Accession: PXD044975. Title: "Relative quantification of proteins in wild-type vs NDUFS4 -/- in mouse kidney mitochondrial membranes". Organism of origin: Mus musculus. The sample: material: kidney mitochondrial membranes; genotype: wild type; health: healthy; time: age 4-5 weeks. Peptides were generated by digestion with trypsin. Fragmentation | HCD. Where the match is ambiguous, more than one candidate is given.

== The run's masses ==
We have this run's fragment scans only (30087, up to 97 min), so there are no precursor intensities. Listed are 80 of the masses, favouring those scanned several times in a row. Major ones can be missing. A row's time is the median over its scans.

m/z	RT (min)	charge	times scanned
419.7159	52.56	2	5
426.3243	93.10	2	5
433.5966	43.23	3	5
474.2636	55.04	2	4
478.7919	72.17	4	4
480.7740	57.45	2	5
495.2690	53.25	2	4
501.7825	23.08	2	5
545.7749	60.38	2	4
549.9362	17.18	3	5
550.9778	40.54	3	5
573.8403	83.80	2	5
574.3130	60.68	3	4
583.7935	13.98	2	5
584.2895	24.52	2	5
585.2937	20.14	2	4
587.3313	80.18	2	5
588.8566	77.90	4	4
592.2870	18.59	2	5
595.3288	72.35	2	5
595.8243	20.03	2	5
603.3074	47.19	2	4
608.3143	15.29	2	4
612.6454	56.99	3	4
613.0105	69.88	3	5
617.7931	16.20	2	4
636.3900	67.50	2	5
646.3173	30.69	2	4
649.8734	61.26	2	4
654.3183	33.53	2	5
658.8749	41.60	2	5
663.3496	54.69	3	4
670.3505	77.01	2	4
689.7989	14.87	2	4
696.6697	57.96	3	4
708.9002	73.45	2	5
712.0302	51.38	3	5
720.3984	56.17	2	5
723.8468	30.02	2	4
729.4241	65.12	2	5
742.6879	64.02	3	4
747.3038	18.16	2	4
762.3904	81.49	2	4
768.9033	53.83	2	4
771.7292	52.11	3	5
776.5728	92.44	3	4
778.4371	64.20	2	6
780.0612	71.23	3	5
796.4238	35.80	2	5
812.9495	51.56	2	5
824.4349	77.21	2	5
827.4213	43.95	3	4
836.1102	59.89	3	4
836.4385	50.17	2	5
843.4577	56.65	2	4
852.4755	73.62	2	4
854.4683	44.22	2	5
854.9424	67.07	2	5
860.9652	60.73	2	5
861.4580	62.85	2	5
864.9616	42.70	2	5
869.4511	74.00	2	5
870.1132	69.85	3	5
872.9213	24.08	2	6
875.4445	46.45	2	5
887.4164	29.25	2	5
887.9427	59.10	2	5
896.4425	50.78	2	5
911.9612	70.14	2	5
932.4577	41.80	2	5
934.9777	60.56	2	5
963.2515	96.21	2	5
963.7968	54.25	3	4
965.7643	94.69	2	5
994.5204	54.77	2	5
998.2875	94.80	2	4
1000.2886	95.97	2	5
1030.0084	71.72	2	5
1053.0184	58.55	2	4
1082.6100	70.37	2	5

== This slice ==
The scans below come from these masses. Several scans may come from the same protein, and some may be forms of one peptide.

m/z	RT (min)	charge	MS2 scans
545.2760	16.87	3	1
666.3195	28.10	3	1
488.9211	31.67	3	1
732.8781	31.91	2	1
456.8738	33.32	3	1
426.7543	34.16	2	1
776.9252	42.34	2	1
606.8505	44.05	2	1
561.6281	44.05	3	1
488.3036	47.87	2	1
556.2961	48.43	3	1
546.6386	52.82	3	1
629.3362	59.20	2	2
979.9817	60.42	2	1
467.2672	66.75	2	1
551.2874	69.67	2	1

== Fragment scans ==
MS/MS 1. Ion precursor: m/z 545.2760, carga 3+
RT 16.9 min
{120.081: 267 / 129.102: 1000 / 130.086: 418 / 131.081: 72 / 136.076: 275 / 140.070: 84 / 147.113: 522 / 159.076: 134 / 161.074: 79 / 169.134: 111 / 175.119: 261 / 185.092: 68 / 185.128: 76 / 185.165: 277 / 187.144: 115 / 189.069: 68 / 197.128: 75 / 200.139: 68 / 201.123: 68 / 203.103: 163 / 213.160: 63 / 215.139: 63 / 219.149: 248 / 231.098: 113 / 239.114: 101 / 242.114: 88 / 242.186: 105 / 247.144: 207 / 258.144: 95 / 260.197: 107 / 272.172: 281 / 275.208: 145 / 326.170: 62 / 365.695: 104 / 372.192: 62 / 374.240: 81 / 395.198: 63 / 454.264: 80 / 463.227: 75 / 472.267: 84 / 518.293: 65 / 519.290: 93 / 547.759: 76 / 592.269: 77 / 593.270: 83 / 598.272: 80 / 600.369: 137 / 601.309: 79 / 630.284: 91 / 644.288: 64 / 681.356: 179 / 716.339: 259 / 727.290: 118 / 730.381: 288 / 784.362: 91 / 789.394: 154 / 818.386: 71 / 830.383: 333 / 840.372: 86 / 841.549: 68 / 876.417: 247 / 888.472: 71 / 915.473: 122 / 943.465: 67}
Peak annotations: 147.113 [y1] | 518.293 [y4] | 681.356 [y5] | 454.264 [y7^2] | 231.098 [b2] | 727.290 [b6] | 840.372 [b7] | 129.102 [y1-H2O] | 130.086 [y1-NH3] | 258.144 [y2-H2O] | 203.103 [a2] | 519.290 [internal LYNK] | 136.076 [immonium Y]
Ranked matches:
  TETHEELLYNKEK	99%
From: NADH dehydrogenase [ubiquinone] iron-sulfur protein 8, mitochondrial (Ndufs8, Q8K3J1)

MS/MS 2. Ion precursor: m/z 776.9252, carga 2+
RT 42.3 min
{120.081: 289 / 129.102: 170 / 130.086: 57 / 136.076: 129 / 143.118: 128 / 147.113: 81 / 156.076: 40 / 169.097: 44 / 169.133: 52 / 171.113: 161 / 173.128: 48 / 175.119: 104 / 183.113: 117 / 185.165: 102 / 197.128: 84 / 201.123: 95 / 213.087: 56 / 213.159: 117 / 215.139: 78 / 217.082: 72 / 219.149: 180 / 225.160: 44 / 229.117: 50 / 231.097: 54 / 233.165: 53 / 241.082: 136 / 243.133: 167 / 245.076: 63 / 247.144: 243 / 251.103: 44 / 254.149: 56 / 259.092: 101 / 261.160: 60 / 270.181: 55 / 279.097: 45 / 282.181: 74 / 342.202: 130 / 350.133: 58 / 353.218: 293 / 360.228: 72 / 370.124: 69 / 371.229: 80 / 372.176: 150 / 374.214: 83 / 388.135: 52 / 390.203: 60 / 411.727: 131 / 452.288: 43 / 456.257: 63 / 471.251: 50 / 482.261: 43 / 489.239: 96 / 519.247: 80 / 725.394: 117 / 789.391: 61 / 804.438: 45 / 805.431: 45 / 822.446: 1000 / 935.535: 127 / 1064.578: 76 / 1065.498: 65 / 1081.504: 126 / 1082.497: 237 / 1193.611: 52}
Peak annotations: 175.119 [y1] | 456.257 [y4] | 725.394 [y7] | 822.446 [y8] | 411.727 [y8^2] | 935.535 [y9] | 1064.578 [y10] | 1193.611 [y11] | 247.144 [b2] | 360.228 [b3] | 804.438 [y8-H2O] | 219.149 [a2] | 372.176 [internal LEE] | 390.203 [internal FLE] | 519.247 [internal FLEE] | 120.081 [immonium F]
Ranked matches:
  VFLEELPPATPSPR	99%
From: Sodium-dependent phosphate transport protein 2A (Slc34a1, Q60825)

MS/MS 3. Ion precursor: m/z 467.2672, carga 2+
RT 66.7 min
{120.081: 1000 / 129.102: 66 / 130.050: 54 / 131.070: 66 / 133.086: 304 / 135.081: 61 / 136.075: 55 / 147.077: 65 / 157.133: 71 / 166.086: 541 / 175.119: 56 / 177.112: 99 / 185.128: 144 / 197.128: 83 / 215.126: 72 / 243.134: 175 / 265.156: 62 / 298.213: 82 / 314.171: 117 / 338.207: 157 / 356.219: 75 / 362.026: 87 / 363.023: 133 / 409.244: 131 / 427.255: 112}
Peak annotations: 166.086 [y1] | 265.156 [y2] | 243.134 [b2] | 356.219 [b3] | 427.255 [b4] | 338.207 [b3-H2O] | 409.244 [b4-H2O] | 157.133 [internal LA-CO] | 185.128 [internal LA] | 298.213 [internal LLA] | 314.171 [internal ALE] | 120.081 [immonium F]
Ranked matches:
  ELLALEVF	99%
From: Maleylacetoacetate isomerase (Gstz1, Q9WVL0)

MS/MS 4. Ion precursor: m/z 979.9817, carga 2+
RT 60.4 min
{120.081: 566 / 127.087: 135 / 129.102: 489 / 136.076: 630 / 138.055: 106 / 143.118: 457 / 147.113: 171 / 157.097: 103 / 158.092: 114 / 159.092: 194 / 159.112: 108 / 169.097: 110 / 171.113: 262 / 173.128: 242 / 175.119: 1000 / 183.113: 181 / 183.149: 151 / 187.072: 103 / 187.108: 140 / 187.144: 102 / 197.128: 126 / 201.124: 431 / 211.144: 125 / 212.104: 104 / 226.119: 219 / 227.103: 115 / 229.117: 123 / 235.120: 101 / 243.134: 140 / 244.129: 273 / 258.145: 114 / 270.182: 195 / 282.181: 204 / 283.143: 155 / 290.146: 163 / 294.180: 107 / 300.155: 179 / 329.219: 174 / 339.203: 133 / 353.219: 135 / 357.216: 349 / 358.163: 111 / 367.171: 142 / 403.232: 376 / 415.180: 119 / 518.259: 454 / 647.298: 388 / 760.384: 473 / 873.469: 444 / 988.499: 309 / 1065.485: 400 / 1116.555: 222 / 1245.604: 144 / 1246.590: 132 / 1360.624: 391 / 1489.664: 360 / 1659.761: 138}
Peak annotations: 175.119 [y1] | 290.146 [y2] | 403.232 [y3] | 518.259 [y4] | 647.298 [y5] | 760.384 [y6] | 873.469 [y7] | 988.499 [y8] | 1116.555 [y9] | 1245.604 [y10] | 1360.624 [y11] | 1489.664 [y12] | 1659.761 [y14] | 201.124 [b2] | 357.216 [b4] | 158.092 [y1-NH3] | 183.113 [b2-H2O] | 282.181 [b3-H2O] | 339.203 [b4-H2O] | 173.128 [a2] | 329.219 [a4] | 129.102 [internal VG-CO] | 143.118 [internal GL-CO] | 157.097 [internal VG] | 159.112 [internal SV-CO] | 169.097 [internal SV-H2O] | 171.113 [internal GL] | 187.108 [internal SV] | 226.119 [internal SVG-H2O] | 229.117 [internal DL] | 243.134 [internal LE] | 244.129 [internal SVG] | 270.182 [internal VGL] | 300.155 [internal GLE] | 358.163 [internal LED] | 415.180 [internal GLED]
Ranked matches:
  LSVGLEDEQDLLEDLDR	99%
From: Cystathionine gamma-lyase (Cth, Q8VCN5)

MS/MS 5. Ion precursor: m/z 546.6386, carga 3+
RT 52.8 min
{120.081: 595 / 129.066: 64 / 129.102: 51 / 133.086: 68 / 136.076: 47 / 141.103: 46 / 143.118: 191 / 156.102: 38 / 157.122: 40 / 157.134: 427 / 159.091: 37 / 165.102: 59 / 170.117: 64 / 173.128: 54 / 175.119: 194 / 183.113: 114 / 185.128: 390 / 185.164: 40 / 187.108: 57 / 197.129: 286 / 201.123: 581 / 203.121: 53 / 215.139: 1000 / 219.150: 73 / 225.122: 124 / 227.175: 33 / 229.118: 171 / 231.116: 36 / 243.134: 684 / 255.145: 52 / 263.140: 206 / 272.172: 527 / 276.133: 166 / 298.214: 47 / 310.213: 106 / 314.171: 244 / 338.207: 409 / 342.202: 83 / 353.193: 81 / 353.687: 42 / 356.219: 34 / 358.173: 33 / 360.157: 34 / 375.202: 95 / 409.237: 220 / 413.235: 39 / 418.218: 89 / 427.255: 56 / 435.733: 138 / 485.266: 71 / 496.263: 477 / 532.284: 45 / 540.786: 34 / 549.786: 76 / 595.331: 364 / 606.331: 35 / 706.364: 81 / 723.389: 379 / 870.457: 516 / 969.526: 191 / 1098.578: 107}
Compared with scan 3, this peptide measures about 704.37 Da heavier. Recurring here: that scan's b2, b3 and b4. Moved by the same mass: that scan's y1 to 870.457 (y7 here), y2 to 969.526 (y8 here).
Peak annotations: 175.119 [y1] | 272.172 [y2] | 496.263 [y4] | 595.331 [y5] | 723.389 [y6] | 870.457 [y7] | 435.733 [y7^2] | 969.526 [y8] | 485.266 [y8^2] | 1098.578 [y9] | 549.786 [y9^2] | 606.331 [y10^2] | 243.134 [b2] | 356.219 [b3] | 427.255 [b4] | 255.145 [y2-NH3] | 706.364 [y6-NH3] | 353.193 [y6-H2O^2] | 353.687 [y6-NH3^2] | 540.786 [y9-H2O^2] | 225.122 [b2-H2O] | 338.207 [b3-H2O] | 215.139 [a2] | 157.134 [internal LA-CO] | 185.128 [internal LA] | 187.108 [internal VS] | 201.123 [internal EV-CO] | 227.175 [internal LL] | 229.118 [internal EV] | 276.133 [internal FQ] | 298.214 [internal LLA] | 314.171 [internal ALE] | 342.202 [internal LEV] | 375.202 [internal VFQ] | 120.081 [immonium F]
Ranked matches:
  ELLALEVFQVSHPR	99%
From: Maleylacetoacetate isomerase (Gstz1, Q9WVL0)

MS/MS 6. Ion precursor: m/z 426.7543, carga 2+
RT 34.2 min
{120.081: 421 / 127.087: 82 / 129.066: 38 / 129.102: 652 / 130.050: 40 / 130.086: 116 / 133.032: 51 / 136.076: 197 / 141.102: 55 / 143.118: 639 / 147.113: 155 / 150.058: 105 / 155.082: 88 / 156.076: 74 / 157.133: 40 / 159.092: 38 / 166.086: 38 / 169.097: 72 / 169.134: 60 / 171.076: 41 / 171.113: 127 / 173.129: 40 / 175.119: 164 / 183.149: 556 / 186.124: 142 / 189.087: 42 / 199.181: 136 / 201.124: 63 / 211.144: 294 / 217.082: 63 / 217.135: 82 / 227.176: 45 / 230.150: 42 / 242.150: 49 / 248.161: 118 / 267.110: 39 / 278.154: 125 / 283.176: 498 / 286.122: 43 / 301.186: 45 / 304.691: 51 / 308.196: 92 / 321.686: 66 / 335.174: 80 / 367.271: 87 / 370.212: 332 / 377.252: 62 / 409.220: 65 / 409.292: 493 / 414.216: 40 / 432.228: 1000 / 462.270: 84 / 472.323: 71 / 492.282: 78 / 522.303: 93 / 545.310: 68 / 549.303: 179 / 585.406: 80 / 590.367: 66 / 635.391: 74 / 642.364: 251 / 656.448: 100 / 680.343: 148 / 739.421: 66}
Peak annotations: 150.058 [y1] | 278.154 [y2] | 335.174 [y3] | 432.228 [y4] | 545.310 [y5] | 642.364 [y6] | 321.686 [y6^2] | 739.421 [y7] | 370.212 [y7^2] | 211.144 [b2] | 308.196 [b3] | 414.216 [y4-H2O] | 183.149 [a2] | 283.176 [internal PGK] | 462.270 [internal PPLPG] | 590.367 [internal PPLPGK]
Ranked matches:
  LPPLPGKM	99%
From: Mitochondrial import receptor subunit TOM22 homolog (Tomm22, Q9CPQ3)

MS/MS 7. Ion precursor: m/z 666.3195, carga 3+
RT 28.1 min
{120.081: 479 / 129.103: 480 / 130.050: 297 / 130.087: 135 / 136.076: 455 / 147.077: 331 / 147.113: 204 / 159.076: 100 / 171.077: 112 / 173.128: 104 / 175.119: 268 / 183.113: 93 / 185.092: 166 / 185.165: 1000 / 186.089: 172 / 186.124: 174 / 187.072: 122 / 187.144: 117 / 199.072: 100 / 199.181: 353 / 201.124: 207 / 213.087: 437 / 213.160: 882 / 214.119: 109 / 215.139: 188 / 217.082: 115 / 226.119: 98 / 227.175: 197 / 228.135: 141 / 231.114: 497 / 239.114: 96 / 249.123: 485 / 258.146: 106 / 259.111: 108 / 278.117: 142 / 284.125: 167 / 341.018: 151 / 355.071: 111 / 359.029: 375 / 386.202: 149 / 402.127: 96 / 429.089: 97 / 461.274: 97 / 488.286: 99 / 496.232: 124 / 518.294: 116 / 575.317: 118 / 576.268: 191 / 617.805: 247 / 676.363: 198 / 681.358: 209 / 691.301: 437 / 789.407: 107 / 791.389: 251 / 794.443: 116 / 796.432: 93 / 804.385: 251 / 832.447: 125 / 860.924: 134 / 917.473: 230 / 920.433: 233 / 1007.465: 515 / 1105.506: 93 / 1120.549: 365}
Against scan 1, the neutral mass is about 363.13 Da heavier. Shared peaks include that scan's y1, y4 and y5.
Peak annotations: 147.113 [y1] | 518.294 [y4] | 681.358 [y5] | 794.443 [y6] | 860.924 [y14^2] | 129.103 [y1-H2O] | 130.087 [y1-NH3] | 258.146 [y2-H2O] | 259.111 [b2-H2O] | 249.123 [a2] | 120.081 [immonium F] | 136.076 [immonium Y]
Ranked matches:
  EFSTETHEELLYNKEK	90%
From: NADH dehydrogenase [ubiquinone] iron-sulfur protein 8, mitochondrial (Ndufs8, Q8K3J1)

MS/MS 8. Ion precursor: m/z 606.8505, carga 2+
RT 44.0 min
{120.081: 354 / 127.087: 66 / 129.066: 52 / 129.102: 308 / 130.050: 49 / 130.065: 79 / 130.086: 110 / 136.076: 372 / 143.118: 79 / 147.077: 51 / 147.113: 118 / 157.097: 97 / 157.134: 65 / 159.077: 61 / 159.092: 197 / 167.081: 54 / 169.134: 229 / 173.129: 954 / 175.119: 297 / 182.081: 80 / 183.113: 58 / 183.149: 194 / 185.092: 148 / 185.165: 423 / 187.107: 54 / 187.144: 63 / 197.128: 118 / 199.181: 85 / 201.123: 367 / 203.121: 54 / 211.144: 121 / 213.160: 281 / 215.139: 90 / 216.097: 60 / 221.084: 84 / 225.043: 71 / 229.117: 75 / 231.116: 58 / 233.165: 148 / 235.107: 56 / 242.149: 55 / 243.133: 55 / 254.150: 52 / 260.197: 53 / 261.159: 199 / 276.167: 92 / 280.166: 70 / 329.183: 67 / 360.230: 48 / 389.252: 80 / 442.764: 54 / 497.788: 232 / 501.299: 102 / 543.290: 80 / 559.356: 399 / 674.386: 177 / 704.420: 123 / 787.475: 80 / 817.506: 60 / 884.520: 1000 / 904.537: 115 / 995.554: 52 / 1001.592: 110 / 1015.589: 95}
Peak annotations: 175.119 [y1] | 276.167 [y2] | 389.252 [y3] | 559.356 [y5] | 674.386 [y6] | 787.475 [y7] | 884.520 [y8] | 442.764 [y8^2] | 201.123 [b2] | 329.183 [b3] | 995.554 [y9-NH3] | 497.788 [y9-H2O^2] | 183.113 [b2-H2O] | 173.129 [a2] | 183.149 [internal PL-CO] | 187.144 [internal IT-CO] | 197.128 [internal IT-H2O] | 211.144 [internal PL] | 215.139 [internal IT] | 229.117 [internal LD] | 242.149 [internal LQ]
Ranked matches:
  SLQPLDGLITR	99%
From: Sodium-dependent phosphate transport protein 2A (Slc34a1, Q60825)

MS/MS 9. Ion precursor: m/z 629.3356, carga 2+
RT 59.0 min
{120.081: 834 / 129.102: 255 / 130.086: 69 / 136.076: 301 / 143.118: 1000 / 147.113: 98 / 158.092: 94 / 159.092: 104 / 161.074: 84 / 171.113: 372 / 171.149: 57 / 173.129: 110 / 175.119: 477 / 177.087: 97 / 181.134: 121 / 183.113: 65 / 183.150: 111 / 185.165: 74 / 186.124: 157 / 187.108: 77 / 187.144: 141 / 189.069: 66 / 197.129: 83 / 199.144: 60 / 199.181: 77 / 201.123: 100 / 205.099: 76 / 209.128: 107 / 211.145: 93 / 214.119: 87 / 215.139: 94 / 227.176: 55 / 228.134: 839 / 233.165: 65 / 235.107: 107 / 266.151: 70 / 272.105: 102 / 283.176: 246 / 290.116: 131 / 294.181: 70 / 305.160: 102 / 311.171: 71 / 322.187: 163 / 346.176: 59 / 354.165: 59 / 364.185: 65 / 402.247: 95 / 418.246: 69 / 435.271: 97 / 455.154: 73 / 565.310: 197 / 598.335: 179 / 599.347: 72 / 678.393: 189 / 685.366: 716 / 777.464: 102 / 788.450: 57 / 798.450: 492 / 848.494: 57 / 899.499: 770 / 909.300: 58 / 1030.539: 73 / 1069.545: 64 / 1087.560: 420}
Peak annotations: 175.119 [y1] | 322.187 [y2] | 435.271 [y3] | 598.335 [y4] | 685.366 [y5] | 798.450 [y6] | 899.499 [y7] | 1030.539 [y8] | 1087.560 [y9] | 171.113 [b2] | 228.134 [b3] | 158.092 [y1-NH3] | 305.160 [y2-NH3] | 418.246 [y3-NH3] | 1069.545 [y9-H2O] | 143.118 [a2] | 161.074 [internal GM-CO] | 173.129 [internal LS-CO] | 183.113 [internal LS-H2O] | 187.144 [internal TL-CO] | 189.069 [internal GM] | 197.129 [internal TL-H2O] | 201.123 [internal LS] | 215.139 [internal TL] | 272.105 [internal GMT-H2O] | 290.116 [internal GMT] | 346.176 [internal LSY-H2O] | 364.185 [internal LSY] | 120.081 [immonium F] | 136.076 [immonium Y]
Ranked matches:
  GLGMTLSYLFR	99%
From: NADH dehydrogenase [ubiquinone] iron-sulfur protein 8, mitochondrial (Ndufs8, Q8K3J1)

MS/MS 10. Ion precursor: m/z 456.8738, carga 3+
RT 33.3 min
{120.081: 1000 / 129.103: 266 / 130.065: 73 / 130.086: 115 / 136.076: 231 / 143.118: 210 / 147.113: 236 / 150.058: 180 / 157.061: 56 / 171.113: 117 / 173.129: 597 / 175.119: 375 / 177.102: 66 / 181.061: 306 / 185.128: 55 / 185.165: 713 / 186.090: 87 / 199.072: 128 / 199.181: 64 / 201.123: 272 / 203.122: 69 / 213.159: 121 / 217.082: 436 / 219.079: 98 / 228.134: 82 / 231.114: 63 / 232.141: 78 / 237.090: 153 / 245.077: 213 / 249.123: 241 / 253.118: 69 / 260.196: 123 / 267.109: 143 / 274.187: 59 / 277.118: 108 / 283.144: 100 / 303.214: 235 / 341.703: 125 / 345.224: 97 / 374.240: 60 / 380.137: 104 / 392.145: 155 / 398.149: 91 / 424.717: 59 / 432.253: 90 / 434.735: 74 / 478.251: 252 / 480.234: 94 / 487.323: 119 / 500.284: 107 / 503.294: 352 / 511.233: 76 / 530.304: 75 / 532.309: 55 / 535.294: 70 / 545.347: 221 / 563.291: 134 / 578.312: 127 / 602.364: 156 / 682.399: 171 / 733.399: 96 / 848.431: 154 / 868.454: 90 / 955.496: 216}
Peak annotations: 175.119 [y1] | 303.214 [y2] | 432.253 [y3] | 503.294 [y4] | 602.364 [y5] | 733.399 [y6] | 848.431 [y7] | 424.717 [y7^2] | 245.077 [b2] | 392.145 [b3] | 480.234 [y8-H2O^2] | 217.082 [a2] | 120.081 [immonium F]
Ranked matches:
  DEFEDMVAEKR	99%
From: Large ribosomal subunit protein uL16 (Rpl10, Q6ZWV3)

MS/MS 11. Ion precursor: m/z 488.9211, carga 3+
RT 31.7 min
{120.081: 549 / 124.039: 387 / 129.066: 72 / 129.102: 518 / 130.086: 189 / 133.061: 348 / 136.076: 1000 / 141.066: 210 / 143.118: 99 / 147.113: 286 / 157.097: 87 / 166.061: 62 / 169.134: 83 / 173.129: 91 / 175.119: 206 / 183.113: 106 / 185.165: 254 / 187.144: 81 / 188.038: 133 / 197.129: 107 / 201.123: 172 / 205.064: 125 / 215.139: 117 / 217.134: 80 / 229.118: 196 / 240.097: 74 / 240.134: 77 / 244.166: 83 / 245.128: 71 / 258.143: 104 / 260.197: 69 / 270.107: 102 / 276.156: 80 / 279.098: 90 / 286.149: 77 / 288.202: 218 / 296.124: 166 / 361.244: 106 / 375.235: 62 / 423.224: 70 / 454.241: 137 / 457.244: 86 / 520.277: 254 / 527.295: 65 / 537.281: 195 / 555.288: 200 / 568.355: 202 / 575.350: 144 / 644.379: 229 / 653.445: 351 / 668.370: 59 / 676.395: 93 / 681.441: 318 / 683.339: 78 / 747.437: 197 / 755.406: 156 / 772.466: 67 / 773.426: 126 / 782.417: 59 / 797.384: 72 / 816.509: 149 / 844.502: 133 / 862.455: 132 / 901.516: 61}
Peak annotations: 147.113 [y1] | 276.156 [y2] | 423.224 [y3] | 520.277 [y4] | 683.339 [y5] | 797.384 [y6] | 286.149 [b2] | 454.241 [b4] | 555.288 [b5] | 668.370 [b6] | 782.417 [b7] | 129.102 [y1-H2O] | 130.086 [y1-NH3] | 258.143 [y2-H2O] | 537.281 [b5-H2O] | 527.295 [a5] | 120.081 [immonium F] | 136.076 [immonium Y]
Ranked matches:
  REPATINYPFEK	99%
From: NADH dehydrogenase [ubiquinone] iron-sulfur protein 8, mitochondrial (Ndufs8, Q8K3J1)

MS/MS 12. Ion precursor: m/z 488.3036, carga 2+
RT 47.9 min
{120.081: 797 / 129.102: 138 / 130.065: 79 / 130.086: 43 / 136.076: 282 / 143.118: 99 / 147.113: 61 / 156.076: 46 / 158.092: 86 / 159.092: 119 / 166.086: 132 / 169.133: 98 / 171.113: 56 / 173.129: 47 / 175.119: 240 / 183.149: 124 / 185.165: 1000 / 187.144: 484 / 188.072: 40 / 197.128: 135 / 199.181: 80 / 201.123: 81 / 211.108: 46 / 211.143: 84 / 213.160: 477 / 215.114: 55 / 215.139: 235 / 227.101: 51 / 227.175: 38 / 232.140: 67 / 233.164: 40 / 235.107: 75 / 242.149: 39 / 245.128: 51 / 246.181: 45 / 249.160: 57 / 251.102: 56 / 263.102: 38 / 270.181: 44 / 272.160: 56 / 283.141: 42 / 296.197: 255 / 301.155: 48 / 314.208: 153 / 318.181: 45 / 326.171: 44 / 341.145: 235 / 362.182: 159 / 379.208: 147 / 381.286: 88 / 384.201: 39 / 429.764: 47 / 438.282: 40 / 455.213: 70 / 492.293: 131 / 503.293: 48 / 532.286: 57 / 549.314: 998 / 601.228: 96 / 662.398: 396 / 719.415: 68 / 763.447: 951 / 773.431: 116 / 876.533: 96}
Peak annotations: 175.119 [y1] | 232.140 [y2] | 379.208 [y3] | 492.293 [y4] | 549.314 [y5] | 662.398 [y6] | 763.447 [y7] | 876.533 [y8] | 213.160 [b2] | 314.208 [b3] | 158.092 [y1-NH3] | 215.114 [y2-NH3] | 362.182 [y3-NH3] | 532.286 [y5-NH3] | 429.764 [y8-H2O^2] | 296.197 [b3-H2O] | 185.165 [a2] | 143.118 [internal IG-CO] | 171.113 [internal IG] | 187.144 [internal LT-CO] | 197.128 [internal LT-H2O] | 215.139 [internal LT] | 272.160 [internal TIG] | 318.181 [internal GLF] | 120.081 [immonium F]
Ranked matches:
  VLTIGLFGR	99%
From: Pantetheinase (Vnn1, Q9Z0K8)

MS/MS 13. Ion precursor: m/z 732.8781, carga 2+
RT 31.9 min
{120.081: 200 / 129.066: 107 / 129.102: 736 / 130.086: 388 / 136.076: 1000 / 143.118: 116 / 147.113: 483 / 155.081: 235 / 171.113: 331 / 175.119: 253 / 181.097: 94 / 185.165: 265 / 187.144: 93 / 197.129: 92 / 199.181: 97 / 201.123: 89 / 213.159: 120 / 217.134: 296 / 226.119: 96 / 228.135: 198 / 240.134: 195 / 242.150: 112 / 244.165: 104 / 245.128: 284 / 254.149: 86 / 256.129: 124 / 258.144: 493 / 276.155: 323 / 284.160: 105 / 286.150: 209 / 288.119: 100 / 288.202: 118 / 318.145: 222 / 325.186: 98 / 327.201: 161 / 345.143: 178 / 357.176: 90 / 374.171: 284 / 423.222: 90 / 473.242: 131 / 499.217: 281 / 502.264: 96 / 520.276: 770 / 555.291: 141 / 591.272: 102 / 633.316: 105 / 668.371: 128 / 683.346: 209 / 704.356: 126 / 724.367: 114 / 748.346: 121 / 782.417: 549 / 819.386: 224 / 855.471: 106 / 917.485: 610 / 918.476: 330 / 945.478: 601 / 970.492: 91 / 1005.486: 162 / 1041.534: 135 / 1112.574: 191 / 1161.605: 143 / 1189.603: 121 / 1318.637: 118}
Same neutral mass as scan 11, in a different charge state and at about the same time. Shared peaks include that scan's b5, b6, b7, y1, y2, y3, y4 and y5.
Peak annotations: 147.113 [y1] | 276.155 [y2] | 423.222 [y3] | 520.276 [y4] | 683.346 [y5] | 286.150 [b2] | 555.291 [b5] | 668.371 [b6] | 782.417 [b7] | 945.478 [b8] | 473.242 [b8^2] | 1189.603 [b10] | 1318.637 [b11] | 129.102 [y1-H2O] | 130.086 [y1-NH3] | 258.144 [y2-H2O] | 502.264 [y4-H2O] | 1161.605 [y10-H2O] | 917.485 [a8] | 724.367 [parent-NH3^2] | 217.134 [internal PF-CO] | 228.135 [internal IN] | 245.128 [internal PF] | 374.171 [internal PFE] | 120.081 [immonium F] | 136.076 [immonium Y]
Ranked matches:
  REPATINYPFEK	99%
From: NADH dehydrogenase [ubiquinone] iron-sulfur protein 8, mitochondrial (Ndufs8, Q8K3J1)

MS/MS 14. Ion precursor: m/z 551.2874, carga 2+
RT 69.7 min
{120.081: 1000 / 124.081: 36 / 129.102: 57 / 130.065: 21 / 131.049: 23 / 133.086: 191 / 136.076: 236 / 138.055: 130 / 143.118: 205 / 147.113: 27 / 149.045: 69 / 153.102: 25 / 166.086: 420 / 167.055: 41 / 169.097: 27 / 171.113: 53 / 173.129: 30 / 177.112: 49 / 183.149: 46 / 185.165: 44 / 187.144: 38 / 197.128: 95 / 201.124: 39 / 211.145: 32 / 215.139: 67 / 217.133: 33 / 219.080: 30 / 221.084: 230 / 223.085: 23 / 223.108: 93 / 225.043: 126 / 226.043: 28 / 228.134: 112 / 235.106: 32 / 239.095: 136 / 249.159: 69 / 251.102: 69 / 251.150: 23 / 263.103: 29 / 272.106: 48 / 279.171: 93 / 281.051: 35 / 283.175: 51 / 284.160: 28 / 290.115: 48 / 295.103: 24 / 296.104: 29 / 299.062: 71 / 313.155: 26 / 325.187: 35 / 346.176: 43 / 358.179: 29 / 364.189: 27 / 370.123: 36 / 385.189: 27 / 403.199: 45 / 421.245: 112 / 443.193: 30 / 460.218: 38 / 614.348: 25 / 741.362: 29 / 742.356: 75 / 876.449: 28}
Compared with scan 9, the neutral mass is about 156.10 Da lighter. Shared peaks include scan 9's b2 and b3. Shifted by that mass: that scan's y2 to 166.086 (y1 here), y3 to 279.171 (y2 here).
Peak annotations: 166.086 [y1] | 279.171 [y2] | 171.113 [b2] | 228.134 [b3] | 460.218 [b5] | 153.102 [b2-H2O] | 143.118 [a2] | 173.129 [internal LS-CO] | 187.144 [internal TL-CO] | 197.128 [internal TL-H2O] | 201.124 [internal LS] | 215.139 [internal TL] | 223.108 [internal SY-CO] | 251.102 [internal SY] | 272.106 [internal GMT-H2O] | 290.115 [internal GMT] | 346.176 [internal LSY-H2O] | 364.189 [internal LSY] | 403.199 [internal LGMT] | 120.081 [immonium F] | 136.076 [immonium Y]
Ranked matches:
  GLGMTLSYLF	98%
From: NADH dehydrogenase [ubiquinone] iron-sulfur protein 8, mitochondrial (Ndufs8, Q8K3J1)

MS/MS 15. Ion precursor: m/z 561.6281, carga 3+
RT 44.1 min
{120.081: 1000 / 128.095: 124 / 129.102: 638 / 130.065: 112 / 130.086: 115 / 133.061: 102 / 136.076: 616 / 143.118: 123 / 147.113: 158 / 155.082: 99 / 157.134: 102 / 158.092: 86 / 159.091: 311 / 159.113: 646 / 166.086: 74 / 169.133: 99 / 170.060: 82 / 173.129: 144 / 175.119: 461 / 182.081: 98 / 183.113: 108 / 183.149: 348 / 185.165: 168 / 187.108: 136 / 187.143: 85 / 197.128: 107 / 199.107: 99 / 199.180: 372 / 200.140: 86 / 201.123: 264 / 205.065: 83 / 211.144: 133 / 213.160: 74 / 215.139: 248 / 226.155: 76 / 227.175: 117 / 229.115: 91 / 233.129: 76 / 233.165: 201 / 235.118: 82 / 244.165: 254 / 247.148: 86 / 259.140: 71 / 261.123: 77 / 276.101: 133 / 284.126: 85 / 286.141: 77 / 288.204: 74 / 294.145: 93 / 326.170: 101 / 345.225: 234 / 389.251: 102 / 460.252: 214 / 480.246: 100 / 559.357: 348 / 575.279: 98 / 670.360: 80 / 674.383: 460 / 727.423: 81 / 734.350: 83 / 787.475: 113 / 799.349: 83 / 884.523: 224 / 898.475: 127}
Against scan 8, the neutral mass is about 470.18 Da heavier. Shared peaks include scan 8's y1, y3, y5, y6, y7 and y8.
Peak annotations: 175.119 [y1] | 389.251 [y3] | 559.357 [y5] | 674.383 [y6] | 787.475 [y7] | 884.523 [y8] | 158.092 [y1-NH3] | 259.140 [y2-NH3] | 159.091 [immonium W]
Ranked matches:
  WM[+15.9949]HSLQPLDGLITR	90%
From: Sodium-dependent phosphate transport protein 2A (Slc34a1, Q60825)

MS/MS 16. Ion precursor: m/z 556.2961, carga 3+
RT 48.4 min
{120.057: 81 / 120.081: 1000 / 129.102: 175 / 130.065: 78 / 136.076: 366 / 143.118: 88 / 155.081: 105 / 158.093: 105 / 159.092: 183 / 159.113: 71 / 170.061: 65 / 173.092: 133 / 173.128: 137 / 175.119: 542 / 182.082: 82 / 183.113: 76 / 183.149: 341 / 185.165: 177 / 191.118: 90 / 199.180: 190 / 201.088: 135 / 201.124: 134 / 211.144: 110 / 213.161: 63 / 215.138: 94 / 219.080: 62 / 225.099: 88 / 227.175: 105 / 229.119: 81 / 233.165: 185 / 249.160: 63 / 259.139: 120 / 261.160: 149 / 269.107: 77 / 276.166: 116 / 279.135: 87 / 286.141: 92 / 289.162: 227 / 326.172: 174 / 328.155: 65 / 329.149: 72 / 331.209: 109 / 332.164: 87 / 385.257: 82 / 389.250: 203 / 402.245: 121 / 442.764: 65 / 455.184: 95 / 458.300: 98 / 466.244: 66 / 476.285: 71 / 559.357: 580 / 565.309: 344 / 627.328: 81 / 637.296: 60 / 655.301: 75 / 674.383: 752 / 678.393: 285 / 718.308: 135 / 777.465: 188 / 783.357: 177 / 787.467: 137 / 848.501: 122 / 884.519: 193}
Against scan 15, this peptide measures about 16.00 Da lighter. Recurring here: scan 15's y1, y3, y5, y6, y7 and y8.
Peak annotations: 175.119 [y1] | 276.166 [y2] | 389.250 [y3] | 559.357 [y5] | 674.383 [y6] | 787.467 [y7] | 884.519 [y8] | 442.764 [y8^2] | 455.184 [b3] | 655.301 [b5] | 328.155 [b5^2] | 783.357 [b6] | 158.093 [y1-NH3] | 259.139 [y2-NH3] | 637.296 [b5-H2O] | 286.141 [internal LDG] | 326.172 [internal PLD] | 466.244 [internal HSLQ] | 159.092 [immonium W]
Ranked matches:
  WMHSLQPLDGLITR	99%
From: Sodium-dependent phosphate transport protein 2A (Slc34a1, Q60825)

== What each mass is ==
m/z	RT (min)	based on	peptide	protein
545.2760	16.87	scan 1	TETHEELLYNKEK	Ndufs8
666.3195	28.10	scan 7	EFSTETHEELLYNKEK	Ndufs8
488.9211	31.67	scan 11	REPATINYPFEK	Ndufs8
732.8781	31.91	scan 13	REPATINYPFEK	Ndufs8
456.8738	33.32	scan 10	DEFEDMVAEKR	Rpl10
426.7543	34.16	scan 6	LPPLPGKM	Tomm22
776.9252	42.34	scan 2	VFLEELPPATPSPR	Slc34a1
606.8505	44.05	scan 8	SLQPLDGLITR	Slc34a1
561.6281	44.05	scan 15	WM[+15.9949]HSLQPLDGLITR	Slc34a1
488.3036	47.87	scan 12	VLTIGLFGR	Vnn1
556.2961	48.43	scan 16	WMHSLQPLDGLITR	Slc34a1
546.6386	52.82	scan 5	ELLALEVFQVSHPR	Gstz1
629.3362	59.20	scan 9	GLGMTLSYLFR	Ndufs8
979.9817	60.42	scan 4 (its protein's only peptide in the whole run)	LSVGLEDEQDLLEDLDR	Cth (rests on one peptide)
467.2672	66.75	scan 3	ELLALEVF	Gstz1
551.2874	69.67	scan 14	GLGMTLSYLF	Ndufs8

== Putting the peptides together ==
- Scans 1, 7, 9, 11, 13 and 14: 5 peptides of NADH dehydrogenase [ubiquinone] iron-sulfur protein 8, mitochondrial (Ndufs8, Q8K3J1). These scans cover residues 69-90 and 174-189 of its 212 residues.
- Scans 2, 8, 15 and 16: 3 peptides of Sodium-dependent phosphate transport protein 2A (Slc34a1, Q60825). These scans cover residues 580-593 and 612-625 of its 637 residues.
- Scans 3 and 5: 2 peptides of Maleylacetoacetate isomerase (Gstz1, Q9WVL0). These scans cover residues 192-205 of its 216 residues.